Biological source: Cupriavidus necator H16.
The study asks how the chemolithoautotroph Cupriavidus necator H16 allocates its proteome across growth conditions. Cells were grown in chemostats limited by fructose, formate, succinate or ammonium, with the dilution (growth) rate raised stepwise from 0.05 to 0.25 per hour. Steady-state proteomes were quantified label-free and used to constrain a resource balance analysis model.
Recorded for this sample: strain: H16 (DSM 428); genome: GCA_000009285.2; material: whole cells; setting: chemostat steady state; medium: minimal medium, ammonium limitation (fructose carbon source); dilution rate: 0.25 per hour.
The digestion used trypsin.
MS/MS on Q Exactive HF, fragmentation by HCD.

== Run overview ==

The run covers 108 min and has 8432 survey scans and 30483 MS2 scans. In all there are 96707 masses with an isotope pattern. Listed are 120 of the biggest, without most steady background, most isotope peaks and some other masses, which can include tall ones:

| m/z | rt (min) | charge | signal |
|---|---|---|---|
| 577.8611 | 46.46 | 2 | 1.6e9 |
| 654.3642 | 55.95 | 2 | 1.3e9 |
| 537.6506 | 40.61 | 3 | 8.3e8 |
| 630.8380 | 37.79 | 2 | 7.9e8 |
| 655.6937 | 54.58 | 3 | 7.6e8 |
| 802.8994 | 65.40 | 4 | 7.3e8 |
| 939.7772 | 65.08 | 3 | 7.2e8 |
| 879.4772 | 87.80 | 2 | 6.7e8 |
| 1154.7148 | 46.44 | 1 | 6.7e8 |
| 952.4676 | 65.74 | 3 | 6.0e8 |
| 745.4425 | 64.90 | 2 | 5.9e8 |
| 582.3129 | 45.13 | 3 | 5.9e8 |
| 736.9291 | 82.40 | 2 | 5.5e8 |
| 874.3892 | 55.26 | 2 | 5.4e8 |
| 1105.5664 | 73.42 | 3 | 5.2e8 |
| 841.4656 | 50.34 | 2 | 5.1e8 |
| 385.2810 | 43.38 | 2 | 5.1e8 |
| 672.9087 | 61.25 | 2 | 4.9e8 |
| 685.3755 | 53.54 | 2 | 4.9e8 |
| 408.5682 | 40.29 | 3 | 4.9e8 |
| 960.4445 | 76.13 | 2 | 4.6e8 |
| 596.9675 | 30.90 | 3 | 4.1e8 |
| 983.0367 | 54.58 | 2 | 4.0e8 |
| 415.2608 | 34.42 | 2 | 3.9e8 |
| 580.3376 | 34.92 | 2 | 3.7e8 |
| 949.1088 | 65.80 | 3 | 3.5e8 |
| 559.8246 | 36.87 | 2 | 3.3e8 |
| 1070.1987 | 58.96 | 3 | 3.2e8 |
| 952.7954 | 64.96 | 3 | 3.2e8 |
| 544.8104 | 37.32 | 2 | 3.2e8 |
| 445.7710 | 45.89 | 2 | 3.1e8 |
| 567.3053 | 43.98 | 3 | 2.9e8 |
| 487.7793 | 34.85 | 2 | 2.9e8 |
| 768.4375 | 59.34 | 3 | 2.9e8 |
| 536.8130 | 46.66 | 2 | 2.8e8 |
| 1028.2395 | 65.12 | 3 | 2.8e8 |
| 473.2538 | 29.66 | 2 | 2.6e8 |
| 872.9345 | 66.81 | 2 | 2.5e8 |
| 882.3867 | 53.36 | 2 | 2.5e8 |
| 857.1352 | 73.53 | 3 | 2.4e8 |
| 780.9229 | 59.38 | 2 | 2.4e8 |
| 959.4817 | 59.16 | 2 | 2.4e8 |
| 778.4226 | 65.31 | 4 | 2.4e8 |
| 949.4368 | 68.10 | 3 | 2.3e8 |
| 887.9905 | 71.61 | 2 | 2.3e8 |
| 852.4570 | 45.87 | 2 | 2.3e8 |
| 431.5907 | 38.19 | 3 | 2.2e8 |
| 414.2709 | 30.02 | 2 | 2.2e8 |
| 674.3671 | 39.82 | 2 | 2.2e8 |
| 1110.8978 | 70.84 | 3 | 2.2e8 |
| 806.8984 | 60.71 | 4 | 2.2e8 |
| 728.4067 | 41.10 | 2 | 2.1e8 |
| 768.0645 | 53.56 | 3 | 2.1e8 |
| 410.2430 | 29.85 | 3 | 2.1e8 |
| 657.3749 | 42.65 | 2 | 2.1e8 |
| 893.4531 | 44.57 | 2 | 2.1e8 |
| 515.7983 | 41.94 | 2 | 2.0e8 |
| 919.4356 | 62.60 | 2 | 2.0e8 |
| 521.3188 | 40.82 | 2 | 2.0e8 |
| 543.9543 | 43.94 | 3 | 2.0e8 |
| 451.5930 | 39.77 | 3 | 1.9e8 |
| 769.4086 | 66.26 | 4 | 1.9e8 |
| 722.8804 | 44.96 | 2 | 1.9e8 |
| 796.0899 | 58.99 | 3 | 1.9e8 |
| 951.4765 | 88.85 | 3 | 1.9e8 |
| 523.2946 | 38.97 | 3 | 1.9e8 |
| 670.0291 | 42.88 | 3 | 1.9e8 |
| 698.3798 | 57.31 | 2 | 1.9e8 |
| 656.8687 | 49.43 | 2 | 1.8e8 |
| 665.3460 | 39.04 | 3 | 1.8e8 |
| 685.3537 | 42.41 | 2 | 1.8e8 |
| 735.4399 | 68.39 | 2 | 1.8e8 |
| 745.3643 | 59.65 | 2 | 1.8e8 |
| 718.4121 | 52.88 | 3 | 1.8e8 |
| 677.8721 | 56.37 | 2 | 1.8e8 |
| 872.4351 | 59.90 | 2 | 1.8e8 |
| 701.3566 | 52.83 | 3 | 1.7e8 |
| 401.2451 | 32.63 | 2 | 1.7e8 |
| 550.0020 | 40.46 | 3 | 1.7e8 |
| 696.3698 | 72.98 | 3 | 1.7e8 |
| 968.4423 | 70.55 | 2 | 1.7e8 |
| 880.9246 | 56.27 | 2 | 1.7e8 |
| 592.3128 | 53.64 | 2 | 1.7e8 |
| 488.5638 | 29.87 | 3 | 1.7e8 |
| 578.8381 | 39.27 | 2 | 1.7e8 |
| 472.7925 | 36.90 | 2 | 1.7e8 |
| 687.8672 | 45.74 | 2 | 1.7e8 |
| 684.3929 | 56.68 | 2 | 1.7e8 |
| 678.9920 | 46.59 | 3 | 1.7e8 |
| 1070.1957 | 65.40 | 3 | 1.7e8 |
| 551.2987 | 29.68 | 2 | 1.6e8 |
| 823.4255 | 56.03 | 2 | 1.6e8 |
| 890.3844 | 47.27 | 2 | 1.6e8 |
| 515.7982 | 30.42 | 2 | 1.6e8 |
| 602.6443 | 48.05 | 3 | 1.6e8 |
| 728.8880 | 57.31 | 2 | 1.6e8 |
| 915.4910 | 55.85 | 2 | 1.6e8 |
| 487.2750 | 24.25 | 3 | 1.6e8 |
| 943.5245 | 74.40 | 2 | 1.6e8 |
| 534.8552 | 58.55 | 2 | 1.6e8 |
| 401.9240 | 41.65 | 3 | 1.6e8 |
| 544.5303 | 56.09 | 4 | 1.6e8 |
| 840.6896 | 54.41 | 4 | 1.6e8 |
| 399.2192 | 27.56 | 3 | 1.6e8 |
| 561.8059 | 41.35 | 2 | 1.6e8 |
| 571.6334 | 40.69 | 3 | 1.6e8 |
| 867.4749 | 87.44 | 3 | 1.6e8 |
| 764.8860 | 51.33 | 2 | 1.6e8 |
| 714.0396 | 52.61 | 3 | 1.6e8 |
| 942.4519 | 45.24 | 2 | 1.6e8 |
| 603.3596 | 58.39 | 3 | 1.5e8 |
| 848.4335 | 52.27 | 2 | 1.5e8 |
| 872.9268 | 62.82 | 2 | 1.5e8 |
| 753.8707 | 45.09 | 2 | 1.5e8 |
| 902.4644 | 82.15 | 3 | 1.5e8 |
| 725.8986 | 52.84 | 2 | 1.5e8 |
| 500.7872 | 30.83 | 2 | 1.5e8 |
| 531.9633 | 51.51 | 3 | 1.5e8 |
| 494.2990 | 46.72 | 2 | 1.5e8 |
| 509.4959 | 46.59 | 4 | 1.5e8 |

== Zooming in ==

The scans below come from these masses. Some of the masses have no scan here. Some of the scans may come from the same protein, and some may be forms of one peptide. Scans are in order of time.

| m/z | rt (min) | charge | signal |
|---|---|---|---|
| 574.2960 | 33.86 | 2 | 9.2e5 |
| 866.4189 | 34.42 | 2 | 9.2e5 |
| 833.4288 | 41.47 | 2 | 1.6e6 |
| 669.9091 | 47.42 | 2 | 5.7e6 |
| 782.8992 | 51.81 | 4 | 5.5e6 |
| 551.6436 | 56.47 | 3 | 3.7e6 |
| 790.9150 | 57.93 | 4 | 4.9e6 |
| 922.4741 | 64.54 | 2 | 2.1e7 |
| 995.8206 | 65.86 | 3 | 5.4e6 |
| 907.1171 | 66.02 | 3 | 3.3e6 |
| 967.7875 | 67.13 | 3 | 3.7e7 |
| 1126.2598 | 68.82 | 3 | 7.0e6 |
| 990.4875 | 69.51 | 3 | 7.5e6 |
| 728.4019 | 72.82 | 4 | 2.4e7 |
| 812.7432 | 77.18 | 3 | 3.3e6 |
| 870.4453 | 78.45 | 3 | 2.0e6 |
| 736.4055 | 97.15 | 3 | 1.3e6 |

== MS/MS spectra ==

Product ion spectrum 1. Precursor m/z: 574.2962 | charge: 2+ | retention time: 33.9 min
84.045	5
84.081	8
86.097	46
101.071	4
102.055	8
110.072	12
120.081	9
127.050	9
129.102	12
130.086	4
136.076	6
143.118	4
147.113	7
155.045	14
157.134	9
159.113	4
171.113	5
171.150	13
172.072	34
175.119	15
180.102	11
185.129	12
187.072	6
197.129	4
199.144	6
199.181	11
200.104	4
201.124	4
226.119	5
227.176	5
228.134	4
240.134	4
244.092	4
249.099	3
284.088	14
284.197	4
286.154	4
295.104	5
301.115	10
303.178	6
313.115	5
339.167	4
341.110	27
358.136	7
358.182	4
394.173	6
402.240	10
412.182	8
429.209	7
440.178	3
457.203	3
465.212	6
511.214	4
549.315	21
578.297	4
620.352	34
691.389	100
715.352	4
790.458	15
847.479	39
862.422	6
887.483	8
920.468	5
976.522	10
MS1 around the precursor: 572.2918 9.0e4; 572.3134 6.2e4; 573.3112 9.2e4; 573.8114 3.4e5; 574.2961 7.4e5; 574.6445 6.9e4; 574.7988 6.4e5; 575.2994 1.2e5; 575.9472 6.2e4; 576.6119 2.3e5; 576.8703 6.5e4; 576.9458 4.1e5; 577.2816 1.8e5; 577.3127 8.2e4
Top candidate: GNEGVAAFVQR
ID confidence: 0.99
Peak assignments: 84.05 -> E-H2O immonium; 101.07 -> Q immonium; 102.06 -> E immonium; 120.08 -> F immonium; 143.12 -> int. VA-CO; 155.05 -> b2-NH3; 171.11 -> int. VA; 172.07 -> b2; 175.12 -> y1; 187.07 -> int. EG; 228.13 -> int. VQ; 244.09 -> int. NE; 284.09 -> b3-NH3; 286.15 -> y2-NH3; 301.12 -> b3; 303.18 -> y2; 341.11 -> b4-NH3; 358.14 -> b4; 429.21 -> a5; 440.18 -> b5-NH3; 457.20 -> b5; 511.21 -> b6-NH3; 549.32 -> y4; 620.35 -> y5; 691.39 -> y6; 790.46 -> y7; 847.48 -> y8; 976.52 -> y9

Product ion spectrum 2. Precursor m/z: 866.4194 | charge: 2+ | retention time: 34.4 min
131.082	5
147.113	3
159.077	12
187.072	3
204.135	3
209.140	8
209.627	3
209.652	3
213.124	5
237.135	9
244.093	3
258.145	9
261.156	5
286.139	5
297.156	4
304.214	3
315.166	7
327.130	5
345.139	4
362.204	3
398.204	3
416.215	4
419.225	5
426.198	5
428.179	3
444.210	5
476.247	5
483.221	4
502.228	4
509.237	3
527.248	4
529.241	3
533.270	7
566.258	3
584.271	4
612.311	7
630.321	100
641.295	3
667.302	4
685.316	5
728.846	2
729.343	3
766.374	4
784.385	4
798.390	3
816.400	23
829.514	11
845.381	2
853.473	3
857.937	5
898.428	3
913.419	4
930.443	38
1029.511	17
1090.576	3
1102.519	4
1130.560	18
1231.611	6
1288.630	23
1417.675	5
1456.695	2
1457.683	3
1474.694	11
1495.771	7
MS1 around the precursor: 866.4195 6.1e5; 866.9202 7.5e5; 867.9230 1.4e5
Top candidate: SAVGEGTTVNWPGGGTGGK
ID confidence: 0.99
Peak assignments: 131.08 -> a2; 147.11 -> y1; 159.08 -> b2; 187.07 -> int. GE; 204.14 -> y2; 244.09 -> int. GEG; 258.15 -> b3; 261.16 -> y3; 286.14 -> int. VGE; 297.16 -> b4-H2O; 315.17 -> b4; 345.14 -> int. GEGT; 362.20 -> y4; 416.22 -> a5; 419.23 -> y5; 426.20 -> b5-H2O; 444.21 -> b5; 476.25 -> y6; 483.22 -> b6-H2O; 533.27 -> y7; 584.27 -> b7-H2O; 612.31 -> y8-H2O; 630.32 -> y8; 685.32 -> b8-H2O; 728.85 -> y16-H2O++; 729.34 -> y16-NH3++; 784.39 -> b9-H2O; 798.39 -> y9-H2O; 816.40 -> y9; 898.43 -> b10-H2O; 913.42 -> y10-NH3; 930.44 -> y10; 1029.51 -> y11; 1102.52 -> b11; 1130.56 -> y12; 1231.61 -> y13; 1288.63 -> y14; 1417.68 -> y15; 1456.70 -> y16-H2O; 1474.69 -> y16

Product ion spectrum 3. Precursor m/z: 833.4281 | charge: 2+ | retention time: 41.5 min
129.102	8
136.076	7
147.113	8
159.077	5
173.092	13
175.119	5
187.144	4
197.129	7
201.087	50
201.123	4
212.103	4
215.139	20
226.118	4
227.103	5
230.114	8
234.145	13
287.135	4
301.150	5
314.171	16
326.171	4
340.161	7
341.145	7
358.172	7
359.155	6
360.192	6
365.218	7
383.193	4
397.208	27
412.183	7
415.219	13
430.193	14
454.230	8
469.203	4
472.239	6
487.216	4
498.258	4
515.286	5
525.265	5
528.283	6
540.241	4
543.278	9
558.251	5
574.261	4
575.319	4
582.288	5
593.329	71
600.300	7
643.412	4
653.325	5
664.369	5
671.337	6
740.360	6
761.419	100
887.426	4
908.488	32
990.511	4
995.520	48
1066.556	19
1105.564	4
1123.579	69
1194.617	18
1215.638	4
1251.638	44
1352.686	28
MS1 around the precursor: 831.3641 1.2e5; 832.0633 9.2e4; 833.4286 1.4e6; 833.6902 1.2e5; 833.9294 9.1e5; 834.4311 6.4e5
Top candidate: AEITGAGASFPAPVYSK
ID confidence: 0.99
Peak assignments: 129.10 -> y1-H2O; 136.08 -> Y immonium; 147.11 -> y1; 159.08 -> int. TG; 173.09 -> a2; 187.14 -> int. IT-CO; 197.13 -> int. PV; 201.09 -> b2; 212.10 -> int. TGA-H2O; 215.14 -> int. IT; 230.11 -> int. TGA; 234.15 -> y2; 287.14 -> int. TGAG; 314.17 -> b3; 360.19 -> int. PVY; 365.22 -> int. PAPV; 397.21 -> y3; 415.22 -> b4; 454.23 -> b5-H2O; 472.24 -> b5; 515.29 -> a6; 525.27 -> b6-H2O; 528.28 -> int. PAPVY; 543.28 -> b6; 575.32 -> y5-H2O; 582.29 -> b7-H2O; 593.33 -> y5; 600.30 -> b7; 653.33 -> b8-H2O; 664.37 -> y6; 671.34 -> b8; 740.36 -> b9-H2O; 761.42 -> y7; 887.43 -> b10-H2O; 908.49 -> y8; 995.52 -> y9; 1066.56 -> y10; 1105.56 -> y11-H2O; 1123.58 -> y11; 1194.62 -> y12; 1251.64 -> y13; 1352.69 -> y14

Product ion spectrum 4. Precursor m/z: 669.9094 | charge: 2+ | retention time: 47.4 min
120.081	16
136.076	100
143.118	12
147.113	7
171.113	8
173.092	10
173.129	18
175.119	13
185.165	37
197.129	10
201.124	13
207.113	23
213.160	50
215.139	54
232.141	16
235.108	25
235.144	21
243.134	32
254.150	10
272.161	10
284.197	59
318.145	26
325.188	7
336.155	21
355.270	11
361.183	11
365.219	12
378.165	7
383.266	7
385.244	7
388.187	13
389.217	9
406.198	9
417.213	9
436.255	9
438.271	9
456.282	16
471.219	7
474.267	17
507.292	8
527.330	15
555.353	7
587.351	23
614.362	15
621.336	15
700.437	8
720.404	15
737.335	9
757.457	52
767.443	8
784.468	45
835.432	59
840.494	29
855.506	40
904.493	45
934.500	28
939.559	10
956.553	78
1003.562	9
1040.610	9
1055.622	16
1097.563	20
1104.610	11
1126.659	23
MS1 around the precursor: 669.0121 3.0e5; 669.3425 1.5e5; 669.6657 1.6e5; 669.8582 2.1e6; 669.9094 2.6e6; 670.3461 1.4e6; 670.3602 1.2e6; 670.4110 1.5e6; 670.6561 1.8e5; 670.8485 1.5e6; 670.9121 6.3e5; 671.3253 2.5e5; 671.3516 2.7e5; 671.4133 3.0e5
Top candidate: LVAVTALGSPLAAR
ID confidence: 0.99
Peak assignments: 175.12 -> y1; 185.17 -> a2; 213.16 -> b2; 254.15 -> int. AVT-H2O; 272.16 -> int. AVT; 284.20 -> b3; 355.27 -> a4; 383.27 -> b4; 385.24 -> int. VTAL; 527.33 -> y5; 555.35 -> b6; 614.36 -> y6; 767.44 -> y8-NH3; 784.47 -> y8; 855.51 -> y9; 956.55 -> y10; 1055.62 -> y11; 1126.66 -> y12
Another precursor seems to contribute: YATVM(+15.99)GLLLEGR [z=2] - 232.14 -> y2; 235.11 -> b2; 336.16 -> b3; 361.18 -> y3; 474.27 -> y4; 587.35 -> y5; 700.44 -> y6; 757.46 -> y7; 904.49 -> y8; 1003.56 -> y9; 1104.61 -> y10

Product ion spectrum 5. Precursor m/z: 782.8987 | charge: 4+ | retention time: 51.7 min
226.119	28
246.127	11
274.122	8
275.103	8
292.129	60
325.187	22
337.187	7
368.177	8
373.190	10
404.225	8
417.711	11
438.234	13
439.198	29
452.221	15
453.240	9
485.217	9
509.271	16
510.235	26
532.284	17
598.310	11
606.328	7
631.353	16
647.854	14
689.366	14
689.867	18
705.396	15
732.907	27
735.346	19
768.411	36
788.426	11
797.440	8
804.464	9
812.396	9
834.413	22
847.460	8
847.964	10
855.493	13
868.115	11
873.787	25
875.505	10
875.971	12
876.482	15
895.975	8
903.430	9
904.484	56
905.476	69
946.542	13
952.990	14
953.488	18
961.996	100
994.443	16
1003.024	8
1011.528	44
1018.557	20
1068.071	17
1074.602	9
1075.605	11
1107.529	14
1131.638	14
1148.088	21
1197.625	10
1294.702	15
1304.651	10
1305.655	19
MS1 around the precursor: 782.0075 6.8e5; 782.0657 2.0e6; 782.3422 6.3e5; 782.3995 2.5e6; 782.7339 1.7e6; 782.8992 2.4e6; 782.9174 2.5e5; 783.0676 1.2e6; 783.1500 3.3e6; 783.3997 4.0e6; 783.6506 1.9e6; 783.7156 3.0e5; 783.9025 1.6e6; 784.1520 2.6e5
Top candidate: YQFAPQVC(+57.02)LVDGGTQGLYLIHHVQAASR
ID confidence: 0.99
Peak assignments: 226.12 -> int. PQ; 274.12 -> b2-H2O; 275.10 -> b2-NH3; 292.13 -> b2; 325.19 -> int. PQV; 373.19 -> int. VC(+57.02)L; 404.23 -> y4; 439.20 -> b3; 453.24 -> y8++; 485.22 -> int. PQVC(+57.02); 510.24 -> b4; 532.28 -> y5; 631.35 -> y6; 647.85 -> y11++; 732.91 -> y13++; 735.35 -> b6; 768.41 -> y7; 788.43 -> y14-NH3++; 834.41 -> b7; 847.46 -> y15++; 847.96 -> y15++ 13C; 873.79 -> y24+++; 875.97 -> y16++; 895.98 -> y17-NH3++; 904.48 -> y17++; 905.48 -> y8; 952.99 -> y18-H2O++; 953.49 -> y18-NH3++; 962.00 -> y18++; 994.44 -> b8; 1003.02 -> y19-NH3++; 1011.53 -> y19++; 1018.56 -> y9; 1068.07 -> y20++; 1107.53 -> b9; 1131.64 -> y10; 1148.09 -> y21++; 1197.63 -> y22++; 1294.70 -> y11

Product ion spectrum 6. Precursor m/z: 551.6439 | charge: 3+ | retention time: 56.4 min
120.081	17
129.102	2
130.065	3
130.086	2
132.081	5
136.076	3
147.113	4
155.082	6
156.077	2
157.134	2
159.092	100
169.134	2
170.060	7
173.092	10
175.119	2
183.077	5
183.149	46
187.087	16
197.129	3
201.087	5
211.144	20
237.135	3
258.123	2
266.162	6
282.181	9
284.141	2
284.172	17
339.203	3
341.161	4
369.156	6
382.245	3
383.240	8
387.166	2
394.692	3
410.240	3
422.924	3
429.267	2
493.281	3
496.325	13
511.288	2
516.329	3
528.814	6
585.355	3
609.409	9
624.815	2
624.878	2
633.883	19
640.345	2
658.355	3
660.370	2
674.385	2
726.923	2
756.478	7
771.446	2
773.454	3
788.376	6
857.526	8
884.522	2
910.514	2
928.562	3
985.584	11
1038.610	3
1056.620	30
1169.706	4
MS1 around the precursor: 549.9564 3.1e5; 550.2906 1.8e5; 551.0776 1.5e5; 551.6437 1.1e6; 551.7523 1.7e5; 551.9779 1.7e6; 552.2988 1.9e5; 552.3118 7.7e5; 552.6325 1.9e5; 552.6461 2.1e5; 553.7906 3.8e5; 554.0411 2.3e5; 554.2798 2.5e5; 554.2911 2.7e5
Top candidate: EAWPIAGATFILVHK
ID confidence: 0.99
Peak assignments: 120.08 -> F immonium; 129.10 -> y1-H2O; 130.09 -> y1-NH3; 147.11 -> y1; 159.09 -> W immonium; 173.09 -> a2; 183.08 -> b2-H2O; 183.15 -> int. PI-CO; 201.09 -> b2; 211.14 -> int. PI; 237.14 -> int. VH; 258.12 -> int. AW; 266.16 -> y2-H2O; 282.18 -> int. PIA; 284.14 -> int. WP; 284.17 -> y2; 339.20 -> int. PIAG; 369.16 -> b3-H2O; 383.24 -> y3; 387.17 -> b3; 410.24 -> int. PIAGA; 422.92 -> y12+++; 429.27 -> y7++; 496.33 -> y4; 511.29 -> int. PIAGAT; 528.81 -> y10++; 585.36 -> y11++; 609.41 -> y5; 624.88 -> y12-H2O++; 633.88 -> y12++; 726.92 -> y13++; 756.48 -> y6; 857.53 -> y7; 928.56 -> y8; 985.58 -> y9; 1038.61 -> y10-H2O; 1056.62 -> y10; 1169.71 -> y11

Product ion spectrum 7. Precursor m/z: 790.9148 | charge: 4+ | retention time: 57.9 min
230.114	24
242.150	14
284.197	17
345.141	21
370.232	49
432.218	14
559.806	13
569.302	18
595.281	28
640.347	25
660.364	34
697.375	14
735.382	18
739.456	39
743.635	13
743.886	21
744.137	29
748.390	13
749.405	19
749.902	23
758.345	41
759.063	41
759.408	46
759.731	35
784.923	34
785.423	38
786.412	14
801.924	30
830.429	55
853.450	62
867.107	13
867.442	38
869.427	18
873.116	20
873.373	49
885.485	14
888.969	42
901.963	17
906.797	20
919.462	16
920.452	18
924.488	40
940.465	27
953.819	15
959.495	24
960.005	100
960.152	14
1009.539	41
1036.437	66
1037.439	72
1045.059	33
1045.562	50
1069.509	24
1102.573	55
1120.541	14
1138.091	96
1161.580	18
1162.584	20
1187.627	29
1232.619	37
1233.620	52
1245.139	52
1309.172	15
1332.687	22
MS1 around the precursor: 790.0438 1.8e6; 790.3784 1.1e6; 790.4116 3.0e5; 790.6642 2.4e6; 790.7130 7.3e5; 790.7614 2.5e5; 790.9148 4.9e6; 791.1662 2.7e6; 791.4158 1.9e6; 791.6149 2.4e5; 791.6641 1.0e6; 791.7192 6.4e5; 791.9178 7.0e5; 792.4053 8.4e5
Top candidate: VALGTTQDVADAVAAAHAAFPAWADTPPLRR as its M+1 isotope
ID confidence: 0.99
Peak assignments: 230.11 -> int. TQ; 242.15 -> int. ALG; 284.20 -> b3; 345.14 -> int. TQD; 370.23 -> y6++; 569.30 -> y15+++; 640.35 -> y11++; 735.38 -> y21+++; 739.46 -> y6; 749.41 -> y13++; 749.90 -> y13++ 13C; 759.06 -> y22+++; 784.92 -> y14++; 785.42 -> y14++ 13C; 830.43 -> y24+++; 853.45 -> y15++; 867.44 -> b19++; 873.12 -> y25+++; 888.97 -> y16++; 906.80 -> y26+++; 924.49 -> y17++; 959.50 -> y28+++; 960.01 -> y18++; 1009.54 -> y19++; 1045.06 -> y20++; 1045.56 -> y20++ 13C; 1102.57 -> y21++; 1138.09 -> y22++; 1187.63 -> y23++; 1245.14 -> y24++; 1309.17 -> y25++

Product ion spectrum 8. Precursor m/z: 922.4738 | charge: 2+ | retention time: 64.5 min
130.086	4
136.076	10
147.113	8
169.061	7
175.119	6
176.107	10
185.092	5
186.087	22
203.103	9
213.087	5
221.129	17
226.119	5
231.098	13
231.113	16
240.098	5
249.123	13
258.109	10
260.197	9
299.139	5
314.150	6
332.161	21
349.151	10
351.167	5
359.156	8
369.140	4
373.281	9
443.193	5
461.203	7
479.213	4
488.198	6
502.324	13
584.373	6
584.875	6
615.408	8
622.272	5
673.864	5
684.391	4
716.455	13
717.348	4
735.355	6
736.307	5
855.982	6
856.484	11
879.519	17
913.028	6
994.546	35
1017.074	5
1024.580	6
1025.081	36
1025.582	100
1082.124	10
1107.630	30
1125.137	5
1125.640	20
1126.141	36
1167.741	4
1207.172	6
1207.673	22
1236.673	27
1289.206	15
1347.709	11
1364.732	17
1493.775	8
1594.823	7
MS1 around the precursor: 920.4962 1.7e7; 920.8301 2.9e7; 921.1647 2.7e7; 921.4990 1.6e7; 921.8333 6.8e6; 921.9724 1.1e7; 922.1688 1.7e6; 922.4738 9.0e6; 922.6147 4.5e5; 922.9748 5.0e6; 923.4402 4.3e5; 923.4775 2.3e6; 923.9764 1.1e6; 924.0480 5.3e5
Top candidate: no confident match

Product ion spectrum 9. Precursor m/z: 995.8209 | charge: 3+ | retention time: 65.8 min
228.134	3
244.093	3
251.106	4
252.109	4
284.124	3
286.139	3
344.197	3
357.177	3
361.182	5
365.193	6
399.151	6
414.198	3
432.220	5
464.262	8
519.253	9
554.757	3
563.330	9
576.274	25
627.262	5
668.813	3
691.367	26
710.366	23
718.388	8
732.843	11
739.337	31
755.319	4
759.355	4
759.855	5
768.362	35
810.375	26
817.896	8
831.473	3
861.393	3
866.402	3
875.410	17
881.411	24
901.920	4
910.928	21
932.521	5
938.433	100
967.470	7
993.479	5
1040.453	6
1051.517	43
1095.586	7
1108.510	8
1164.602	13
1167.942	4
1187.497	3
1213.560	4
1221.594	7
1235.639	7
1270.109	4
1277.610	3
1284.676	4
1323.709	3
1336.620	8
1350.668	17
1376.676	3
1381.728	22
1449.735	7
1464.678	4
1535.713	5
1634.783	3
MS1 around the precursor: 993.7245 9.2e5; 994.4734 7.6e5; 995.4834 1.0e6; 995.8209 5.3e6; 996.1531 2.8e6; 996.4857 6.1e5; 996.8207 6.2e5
Top candidate: NHLVVM(+15.99)PDADLDQAVDALIGAAYGSAGER as its M+1 isotope
ID confidence: 0.99
Peak assignments: 244.09 -> int. DQ; 252.11 -> b2; 284.12 -> int. PDA; 286.14 -> int. AVD; 357.18 -> int. LDQ; 361.18 -> y3; 365.19 -> b3; 399.15 -> int. PDAD; 414.20 -> int. DQAV; 432.22 -> y4; 464.26 -> b4; 519.25 -> y5; 554.76 -> b10++; 563.33 -> b5; 576.27 -> y6; 627.26 -> int. PDADLD; 668.81 -> b12++; 710.37 -> b6; 732.84 -> b13++; 739.34 -> y7; 759.36 -> b14-H2O++; 759.86 -> b14-NH3++; 768.36 -> b14++; 810.38 -> y8; 817.90 -> b15++; 866.40 -> b16-H2O++; 875.41 -> b16++; 881.41 -> y9; 901.92 -> b17-H2O++; 910.93 -> b17++; 938.43 -> y10; 967.47 -> b18++; 993.48 -> b9; 1051.52 -> y11; 1108.51 -> b10; 1164.60 -> y12; 1221.59 -> b11; 1235.64 -> y13; 1336.62 -> b12; 1350.67 -> y14; 1449.74 -> y15; 1464.68 -> b13; 1535.71 -> b14; 1634.78 -> b15

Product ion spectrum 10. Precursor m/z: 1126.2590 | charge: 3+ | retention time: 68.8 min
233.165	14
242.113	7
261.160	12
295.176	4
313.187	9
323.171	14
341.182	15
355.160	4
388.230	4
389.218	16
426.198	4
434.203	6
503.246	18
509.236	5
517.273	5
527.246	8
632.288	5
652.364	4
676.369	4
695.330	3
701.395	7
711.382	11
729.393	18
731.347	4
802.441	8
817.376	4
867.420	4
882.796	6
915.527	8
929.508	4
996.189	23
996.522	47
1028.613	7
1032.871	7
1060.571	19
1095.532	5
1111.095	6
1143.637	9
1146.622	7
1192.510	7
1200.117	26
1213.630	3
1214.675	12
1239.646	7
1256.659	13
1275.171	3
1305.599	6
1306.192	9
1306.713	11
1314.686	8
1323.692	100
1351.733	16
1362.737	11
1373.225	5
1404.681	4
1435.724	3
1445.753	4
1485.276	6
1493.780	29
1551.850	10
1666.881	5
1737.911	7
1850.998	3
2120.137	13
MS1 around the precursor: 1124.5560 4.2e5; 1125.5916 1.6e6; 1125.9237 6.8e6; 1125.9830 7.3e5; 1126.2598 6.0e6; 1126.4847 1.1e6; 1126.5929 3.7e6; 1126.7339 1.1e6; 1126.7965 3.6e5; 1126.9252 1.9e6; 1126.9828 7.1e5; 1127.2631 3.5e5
Top candidate: FLQPGSVPAGEATPATLADSIHADILTALEVNR as its M+2 isotope
ID confidence: 0.98
Peak assignments: 233.17 -> a2; 242.11 -> int. PGS; 261.16 -> b2; 341.18 -> int. PGSV; 355.16 -> int. PAGE; 388.23 -> y3; 389.22 -> b3; 426.20 -> int. PAGEA; 517.27 -> y4; 527.25 -> int. PAGEAT; 676.37 -> y12++; 701.40 -> y6; 711.38 -> b7-H2O; 729.39 -> b7; 802.44 -> y7; 915.53 -> y8; 996.19 -> y30+++; 996.52 -> y30+++ 13C; 1028.61 -> y9; 1060.57 -> y20++; 1111.10 -> y21++; 1143.64 -> y10; 1146.62 -> y22++; 1214.68 -> y11; 1239.65 -> y24++; 1275.17 -> y25++; 1314.69 -> y26-H2O++; 1323.69 -> y26++; 1351.73 -> y12; 1485.28 -> b30-H2O++; 1493.78 -> y30++; 1551.85 -> y14; 1666.88 -> y15; 1737.91 -> y16; 1851.00 -> y17; 2120.14 -> y20

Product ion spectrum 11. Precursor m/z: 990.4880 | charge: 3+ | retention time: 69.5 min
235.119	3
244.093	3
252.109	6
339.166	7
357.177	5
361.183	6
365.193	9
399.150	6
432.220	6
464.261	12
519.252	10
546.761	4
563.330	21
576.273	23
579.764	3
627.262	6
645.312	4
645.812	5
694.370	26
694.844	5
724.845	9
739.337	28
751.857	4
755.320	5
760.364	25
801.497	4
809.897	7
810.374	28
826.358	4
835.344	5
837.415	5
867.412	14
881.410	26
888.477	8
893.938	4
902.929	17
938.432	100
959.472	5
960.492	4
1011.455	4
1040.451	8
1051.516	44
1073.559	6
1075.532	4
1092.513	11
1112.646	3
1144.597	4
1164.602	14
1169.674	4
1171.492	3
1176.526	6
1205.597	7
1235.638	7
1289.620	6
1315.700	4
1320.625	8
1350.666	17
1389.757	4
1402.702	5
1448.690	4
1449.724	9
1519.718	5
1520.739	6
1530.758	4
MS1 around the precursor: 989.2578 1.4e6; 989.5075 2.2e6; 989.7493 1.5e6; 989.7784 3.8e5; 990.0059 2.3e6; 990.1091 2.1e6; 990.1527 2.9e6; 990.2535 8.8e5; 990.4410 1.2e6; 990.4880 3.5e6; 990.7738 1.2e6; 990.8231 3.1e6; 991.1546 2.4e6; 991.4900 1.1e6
Top candidate: NHLVVMPDADLDQAVDALIGAAYGSAGER as its M+1 isotope
ID confidence: 0.99
Peak assignments: 244.09 -> int. DQ; 252.11 -> b2; 357.18 -> int. LDQ; 361.18 -> y3; 365.19 -> b3; 399.15 -> int. PDAD; 432.22 -> y4; 464.26 -> b4; 519.25 -> y5; 546.76 -> b10++; 563.33 -> b5; 576.27 -> y6; 627.26 -> int. PDADLD; 694.37 -> b6; 724.85 -> b13++; 739.34 -> y7; 751.86 -> b14-NH3++; 760.36 -> b14++; 809.90 -> b15++; 810.37 -> y8; 867.41 -> b16++; 881.41 -> y9; 902.93 -> b17++; 938.43 -> y10; 959.47 -> b18++; 1051.52 -> y11; 1092.51 -> b10; 1164.60 -> y12; 1205.60 -> b11; 1235.64 -> y13; 1320.63 -> b12; 1350.67 -> y14; 1448.69 -> b13; 1449.72 -> y15; 1519.72 -> b14

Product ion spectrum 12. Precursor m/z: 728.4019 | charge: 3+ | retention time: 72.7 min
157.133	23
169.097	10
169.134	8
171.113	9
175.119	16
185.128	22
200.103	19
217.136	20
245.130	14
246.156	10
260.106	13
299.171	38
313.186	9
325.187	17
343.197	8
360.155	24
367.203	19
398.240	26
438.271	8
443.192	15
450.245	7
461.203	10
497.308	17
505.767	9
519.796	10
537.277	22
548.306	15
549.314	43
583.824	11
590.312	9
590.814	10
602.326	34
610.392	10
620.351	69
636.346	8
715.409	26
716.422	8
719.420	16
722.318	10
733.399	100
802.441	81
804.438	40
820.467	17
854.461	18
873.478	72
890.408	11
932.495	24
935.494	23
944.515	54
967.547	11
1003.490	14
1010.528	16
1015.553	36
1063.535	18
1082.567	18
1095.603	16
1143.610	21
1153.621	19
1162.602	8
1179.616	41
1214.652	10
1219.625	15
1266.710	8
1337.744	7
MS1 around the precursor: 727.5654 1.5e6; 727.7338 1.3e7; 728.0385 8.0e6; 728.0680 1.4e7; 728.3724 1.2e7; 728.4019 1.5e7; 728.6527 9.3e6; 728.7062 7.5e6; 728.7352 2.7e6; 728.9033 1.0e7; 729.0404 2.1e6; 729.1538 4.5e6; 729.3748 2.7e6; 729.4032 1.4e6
Top candidate: VAQVVLEDLAGAAAASINELAR as its M+2 isotope
ID confidence: 0.99
Peak assignments: 171.11 -> b2; 175.12 -> y1; 200.10 -> int. AGA; 246.16 -> y2; 299.17 -> b3; 313.19 -> int. LAGA; 343.20 -> int. AASI; 398.24 -> b4; 497.31 -> b5; 602.33 -> y5; 610.39 -> b6; 715.41 -> y6; 802.44 -> y7; 854.46 -> b8; 873.48 -> y8; 944.52 -> y9; 967.55 -> b9; 1015.55 -> y10; 1095.60 -> b11; 1143.61 -> y12; 1214.65 -> y13

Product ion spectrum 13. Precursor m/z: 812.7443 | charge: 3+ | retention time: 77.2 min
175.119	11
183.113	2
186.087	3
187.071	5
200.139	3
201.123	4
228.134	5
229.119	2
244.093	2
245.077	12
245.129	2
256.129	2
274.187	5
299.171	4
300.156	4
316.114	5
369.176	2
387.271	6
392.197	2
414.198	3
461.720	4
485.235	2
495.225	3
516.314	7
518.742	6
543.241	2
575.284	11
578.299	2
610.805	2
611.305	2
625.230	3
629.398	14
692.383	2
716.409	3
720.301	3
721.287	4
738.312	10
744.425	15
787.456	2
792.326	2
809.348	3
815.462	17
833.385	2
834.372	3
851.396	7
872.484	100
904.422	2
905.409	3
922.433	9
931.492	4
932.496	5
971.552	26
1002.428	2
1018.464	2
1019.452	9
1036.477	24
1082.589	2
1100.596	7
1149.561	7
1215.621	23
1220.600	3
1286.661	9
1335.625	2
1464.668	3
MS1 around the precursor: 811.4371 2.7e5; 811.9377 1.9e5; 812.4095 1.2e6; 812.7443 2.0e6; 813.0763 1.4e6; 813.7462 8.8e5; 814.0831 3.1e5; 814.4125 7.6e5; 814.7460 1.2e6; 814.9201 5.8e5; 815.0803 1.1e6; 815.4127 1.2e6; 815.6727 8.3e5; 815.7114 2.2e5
Top candidate: unidentified
Several fragments fit a peptide of similar m/z: ISFM(+15.99)NELANLADEVGADIELVR [z=3] - 175.12 -> y1; 201.12 -> b2; 274.19 -> y2; 387.27 -> y3; 495.23 -> b4; 516.31 -> y4; 629.40 -> y5; 738.31 -> b6; 744.43 -> y6; 815.46 -> y7; 851.40 -> b7; 872.48 -> y8; 922.43 -> b8; 971.55 -> y9; 1036.48 -> b9; 1100.60 -> y10; 1149.56 -> b10; 1215.62 -> y11; 1220.60 -> b11; 1286.66 -> y12; 1335.63 -> b12; 1464.67 -> b13

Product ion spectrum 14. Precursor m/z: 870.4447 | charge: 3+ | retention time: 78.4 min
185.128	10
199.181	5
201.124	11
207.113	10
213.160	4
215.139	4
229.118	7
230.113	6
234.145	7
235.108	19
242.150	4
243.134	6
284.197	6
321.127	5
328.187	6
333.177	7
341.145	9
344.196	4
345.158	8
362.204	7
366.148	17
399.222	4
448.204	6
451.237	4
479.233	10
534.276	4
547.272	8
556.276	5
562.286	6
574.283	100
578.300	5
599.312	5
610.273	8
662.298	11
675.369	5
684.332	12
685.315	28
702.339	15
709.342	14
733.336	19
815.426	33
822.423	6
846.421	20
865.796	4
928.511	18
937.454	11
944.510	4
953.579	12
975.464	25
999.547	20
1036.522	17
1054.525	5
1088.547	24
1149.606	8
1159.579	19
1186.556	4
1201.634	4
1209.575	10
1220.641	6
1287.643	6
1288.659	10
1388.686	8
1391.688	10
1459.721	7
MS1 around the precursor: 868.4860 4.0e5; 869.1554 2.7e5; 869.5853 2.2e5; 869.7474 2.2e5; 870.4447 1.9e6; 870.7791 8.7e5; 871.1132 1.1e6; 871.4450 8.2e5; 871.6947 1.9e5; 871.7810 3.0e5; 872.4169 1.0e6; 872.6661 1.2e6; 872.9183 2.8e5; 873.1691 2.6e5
Top candidate: YAMLMVLDVLATQC(+57.02)ALLQPDQSK as its M+1 isotope
ID confidence: 0.99
Peak assignments: 185.13 -> int. LA; 201.12 -> int. LD-CO; 207.11 -> a2; 213.16 -> int. VL; 229.12 -> int. LD; 230.11 -> y4-H2O++; 234.15 -> y2; 235.11 -> b2; 242.15 -> int. LQ; 284.20 -> int. VLA; 328.19 -> int. VLD; 341.15 -> int. QPD; 344.20 -> y3-H2O; 345.16 -> int. C(+57.02)AL; 362.20 -> y3; 366.15 -> b3; 399.22 -> int. DVLA; 451.24 -> a4; 479.23 -> b4; 556.28 -> y5-H2O; 574.28 -> y5; 610.27 -> b5; 684.33 -> y6-H2O; 685.32 -> y6-NH3; 702.34 -> y6; 709.34 -> b6; 815.43 -> y7; 822.42 -> b7; 928.51 -> y8; 937.45 -> b8; 999.55 -> y9; 1036.52 -> b9; 1149.61 -> b10; 1159.58 -> y10; 1220.64 -> b11; 1287.64 -> y11; 1388.69 -> y12; 1459.72 -> y13

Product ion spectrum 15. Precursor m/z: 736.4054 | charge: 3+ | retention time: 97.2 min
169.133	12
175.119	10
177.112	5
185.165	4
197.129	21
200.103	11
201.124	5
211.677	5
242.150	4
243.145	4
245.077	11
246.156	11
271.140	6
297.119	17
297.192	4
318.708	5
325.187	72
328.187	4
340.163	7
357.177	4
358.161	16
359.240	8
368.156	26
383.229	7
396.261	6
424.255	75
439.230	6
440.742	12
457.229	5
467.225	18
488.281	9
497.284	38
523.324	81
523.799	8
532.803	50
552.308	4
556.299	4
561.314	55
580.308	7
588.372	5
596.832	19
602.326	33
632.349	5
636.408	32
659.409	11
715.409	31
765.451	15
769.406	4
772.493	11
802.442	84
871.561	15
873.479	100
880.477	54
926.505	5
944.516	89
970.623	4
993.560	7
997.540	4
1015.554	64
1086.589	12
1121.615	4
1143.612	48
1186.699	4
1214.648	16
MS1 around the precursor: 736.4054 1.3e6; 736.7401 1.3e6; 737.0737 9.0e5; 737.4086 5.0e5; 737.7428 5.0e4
Top candidate: (+26.02)-VAQVVLEDLAGAAAASINELAR
ID confidence: 0.85
Alternatives: another sequence or form (0.15)
Peak assignments: 169.13 -> a2; 175.12 -> y1; 197.13 -> b2; 200.10 -> int. AQ; 201.12 -> int. SI; 242.15 -> int. LAG; 245.08 -> int. ED; 246.16 -> y2; 271.14 -> int. AGAA; 297.19 -> a3; 325.19 -> b3; 357.18 -> int. INE; 358.16 -> int. LED; 359.24 -> y3; 396.26 -> a4; 424.26 -> b4; 457.23 -> int. VLED; 488.28 -> y4; 523.32 -> b5; 602.33 -> y5; 636.41 -> b6; 715.41 -> y6; 765.45 -> b7; 802.44 -> y7; 873.48 -> y8; 880.48 -> b8; 926.51 -> y9-H2O; 944.52 -> y9; 993.56 -> b9; 997.54 -> y10-H2O; 1015.55 -> y10; 1086.59 -> y11; 1121.62 -> b11; 1143.61 -> y12; 1214.65 -> y13

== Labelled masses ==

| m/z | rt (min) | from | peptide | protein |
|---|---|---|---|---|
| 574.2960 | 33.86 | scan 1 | GNEGVAAFVQR | pstS |
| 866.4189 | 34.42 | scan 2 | SAVGEGTTVNWPGGGTGGK | pstS |
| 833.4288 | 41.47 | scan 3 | AEITGAGASFPAPVYSK | pstS |
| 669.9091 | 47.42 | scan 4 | LVAVTALGSPLAAR | Transcriptional regulator (Q0K1X4) |
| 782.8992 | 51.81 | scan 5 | YQFAPQVC(+57.02)LVDGGTQGLYLIHHVQAASR | hybD |
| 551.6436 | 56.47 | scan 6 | EAWPIAGATFILVHK | pstS |
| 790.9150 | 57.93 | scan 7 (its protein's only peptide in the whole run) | VALGTTQDVADAVAAAHAAFPAWADTPPLRR as its M+1 isotope | mmsA2 (rests on one peptide) |
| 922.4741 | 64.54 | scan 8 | unlabelled | - |
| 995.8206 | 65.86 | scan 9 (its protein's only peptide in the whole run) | NHLVVM(+15.99)PDADLDQAVDALIGAAYGSAGER as its M+1 isotope | mmsA2 (rests on one peptide) |
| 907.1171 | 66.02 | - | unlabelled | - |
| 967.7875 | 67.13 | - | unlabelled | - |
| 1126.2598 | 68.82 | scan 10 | FLQPGSVPAGEATPATLADSIHADILTALEVNR as its M+2 isotope | Transcriptional regulator (Q0K1X4) |
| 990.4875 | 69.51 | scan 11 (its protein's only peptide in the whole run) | NHLVVMPDADLDQAVDALIGAAYGSAGER as its M+1 isotope | mmsA2 (rests on one peptide) |
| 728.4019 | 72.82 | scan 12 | VAQVVLEDLAGAAAASINELAR as its M+2 isotope | Transcriptional regulator (Q0K1X4) |
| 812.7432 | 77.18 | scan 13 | unlabelled | - |
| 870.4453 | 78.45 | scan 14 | YAMLMVLDVLATQC(+57.02)ALLQPDQSK as its M+1 isotope | Transcriptional regulator (Q0K1X4) |
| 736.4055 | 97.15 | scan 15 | (+26.02)-VAQVVLEDLAGAAAASINELAR | Transcriptional regulator (Q0K1X4) |

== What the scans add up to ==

- Scans 1, 2, 3 and 6: 4 peptides of Phosphate-binding protein PstS (pstS, Q0K8Y8). These scans cover residues 23-39, 179-208 and 270-284 of its 343 residues.
- Scans 4, 10, 12, 14 and 15: 4 peptides of Transcriptional regulator (H16_B1210, Q0K1X4). These scans cover residues 25-46, 84-116, 212-225 and 248-270 of its 301 residues.
- Scans 7, 9 and 11: 2 peptides of methylmalonate-semialdehyde dehydrogenase (CoA acylating) (mmsA2, Q0K5K0). These scans cover residues 46-76 and 263-291 of its 508 residues.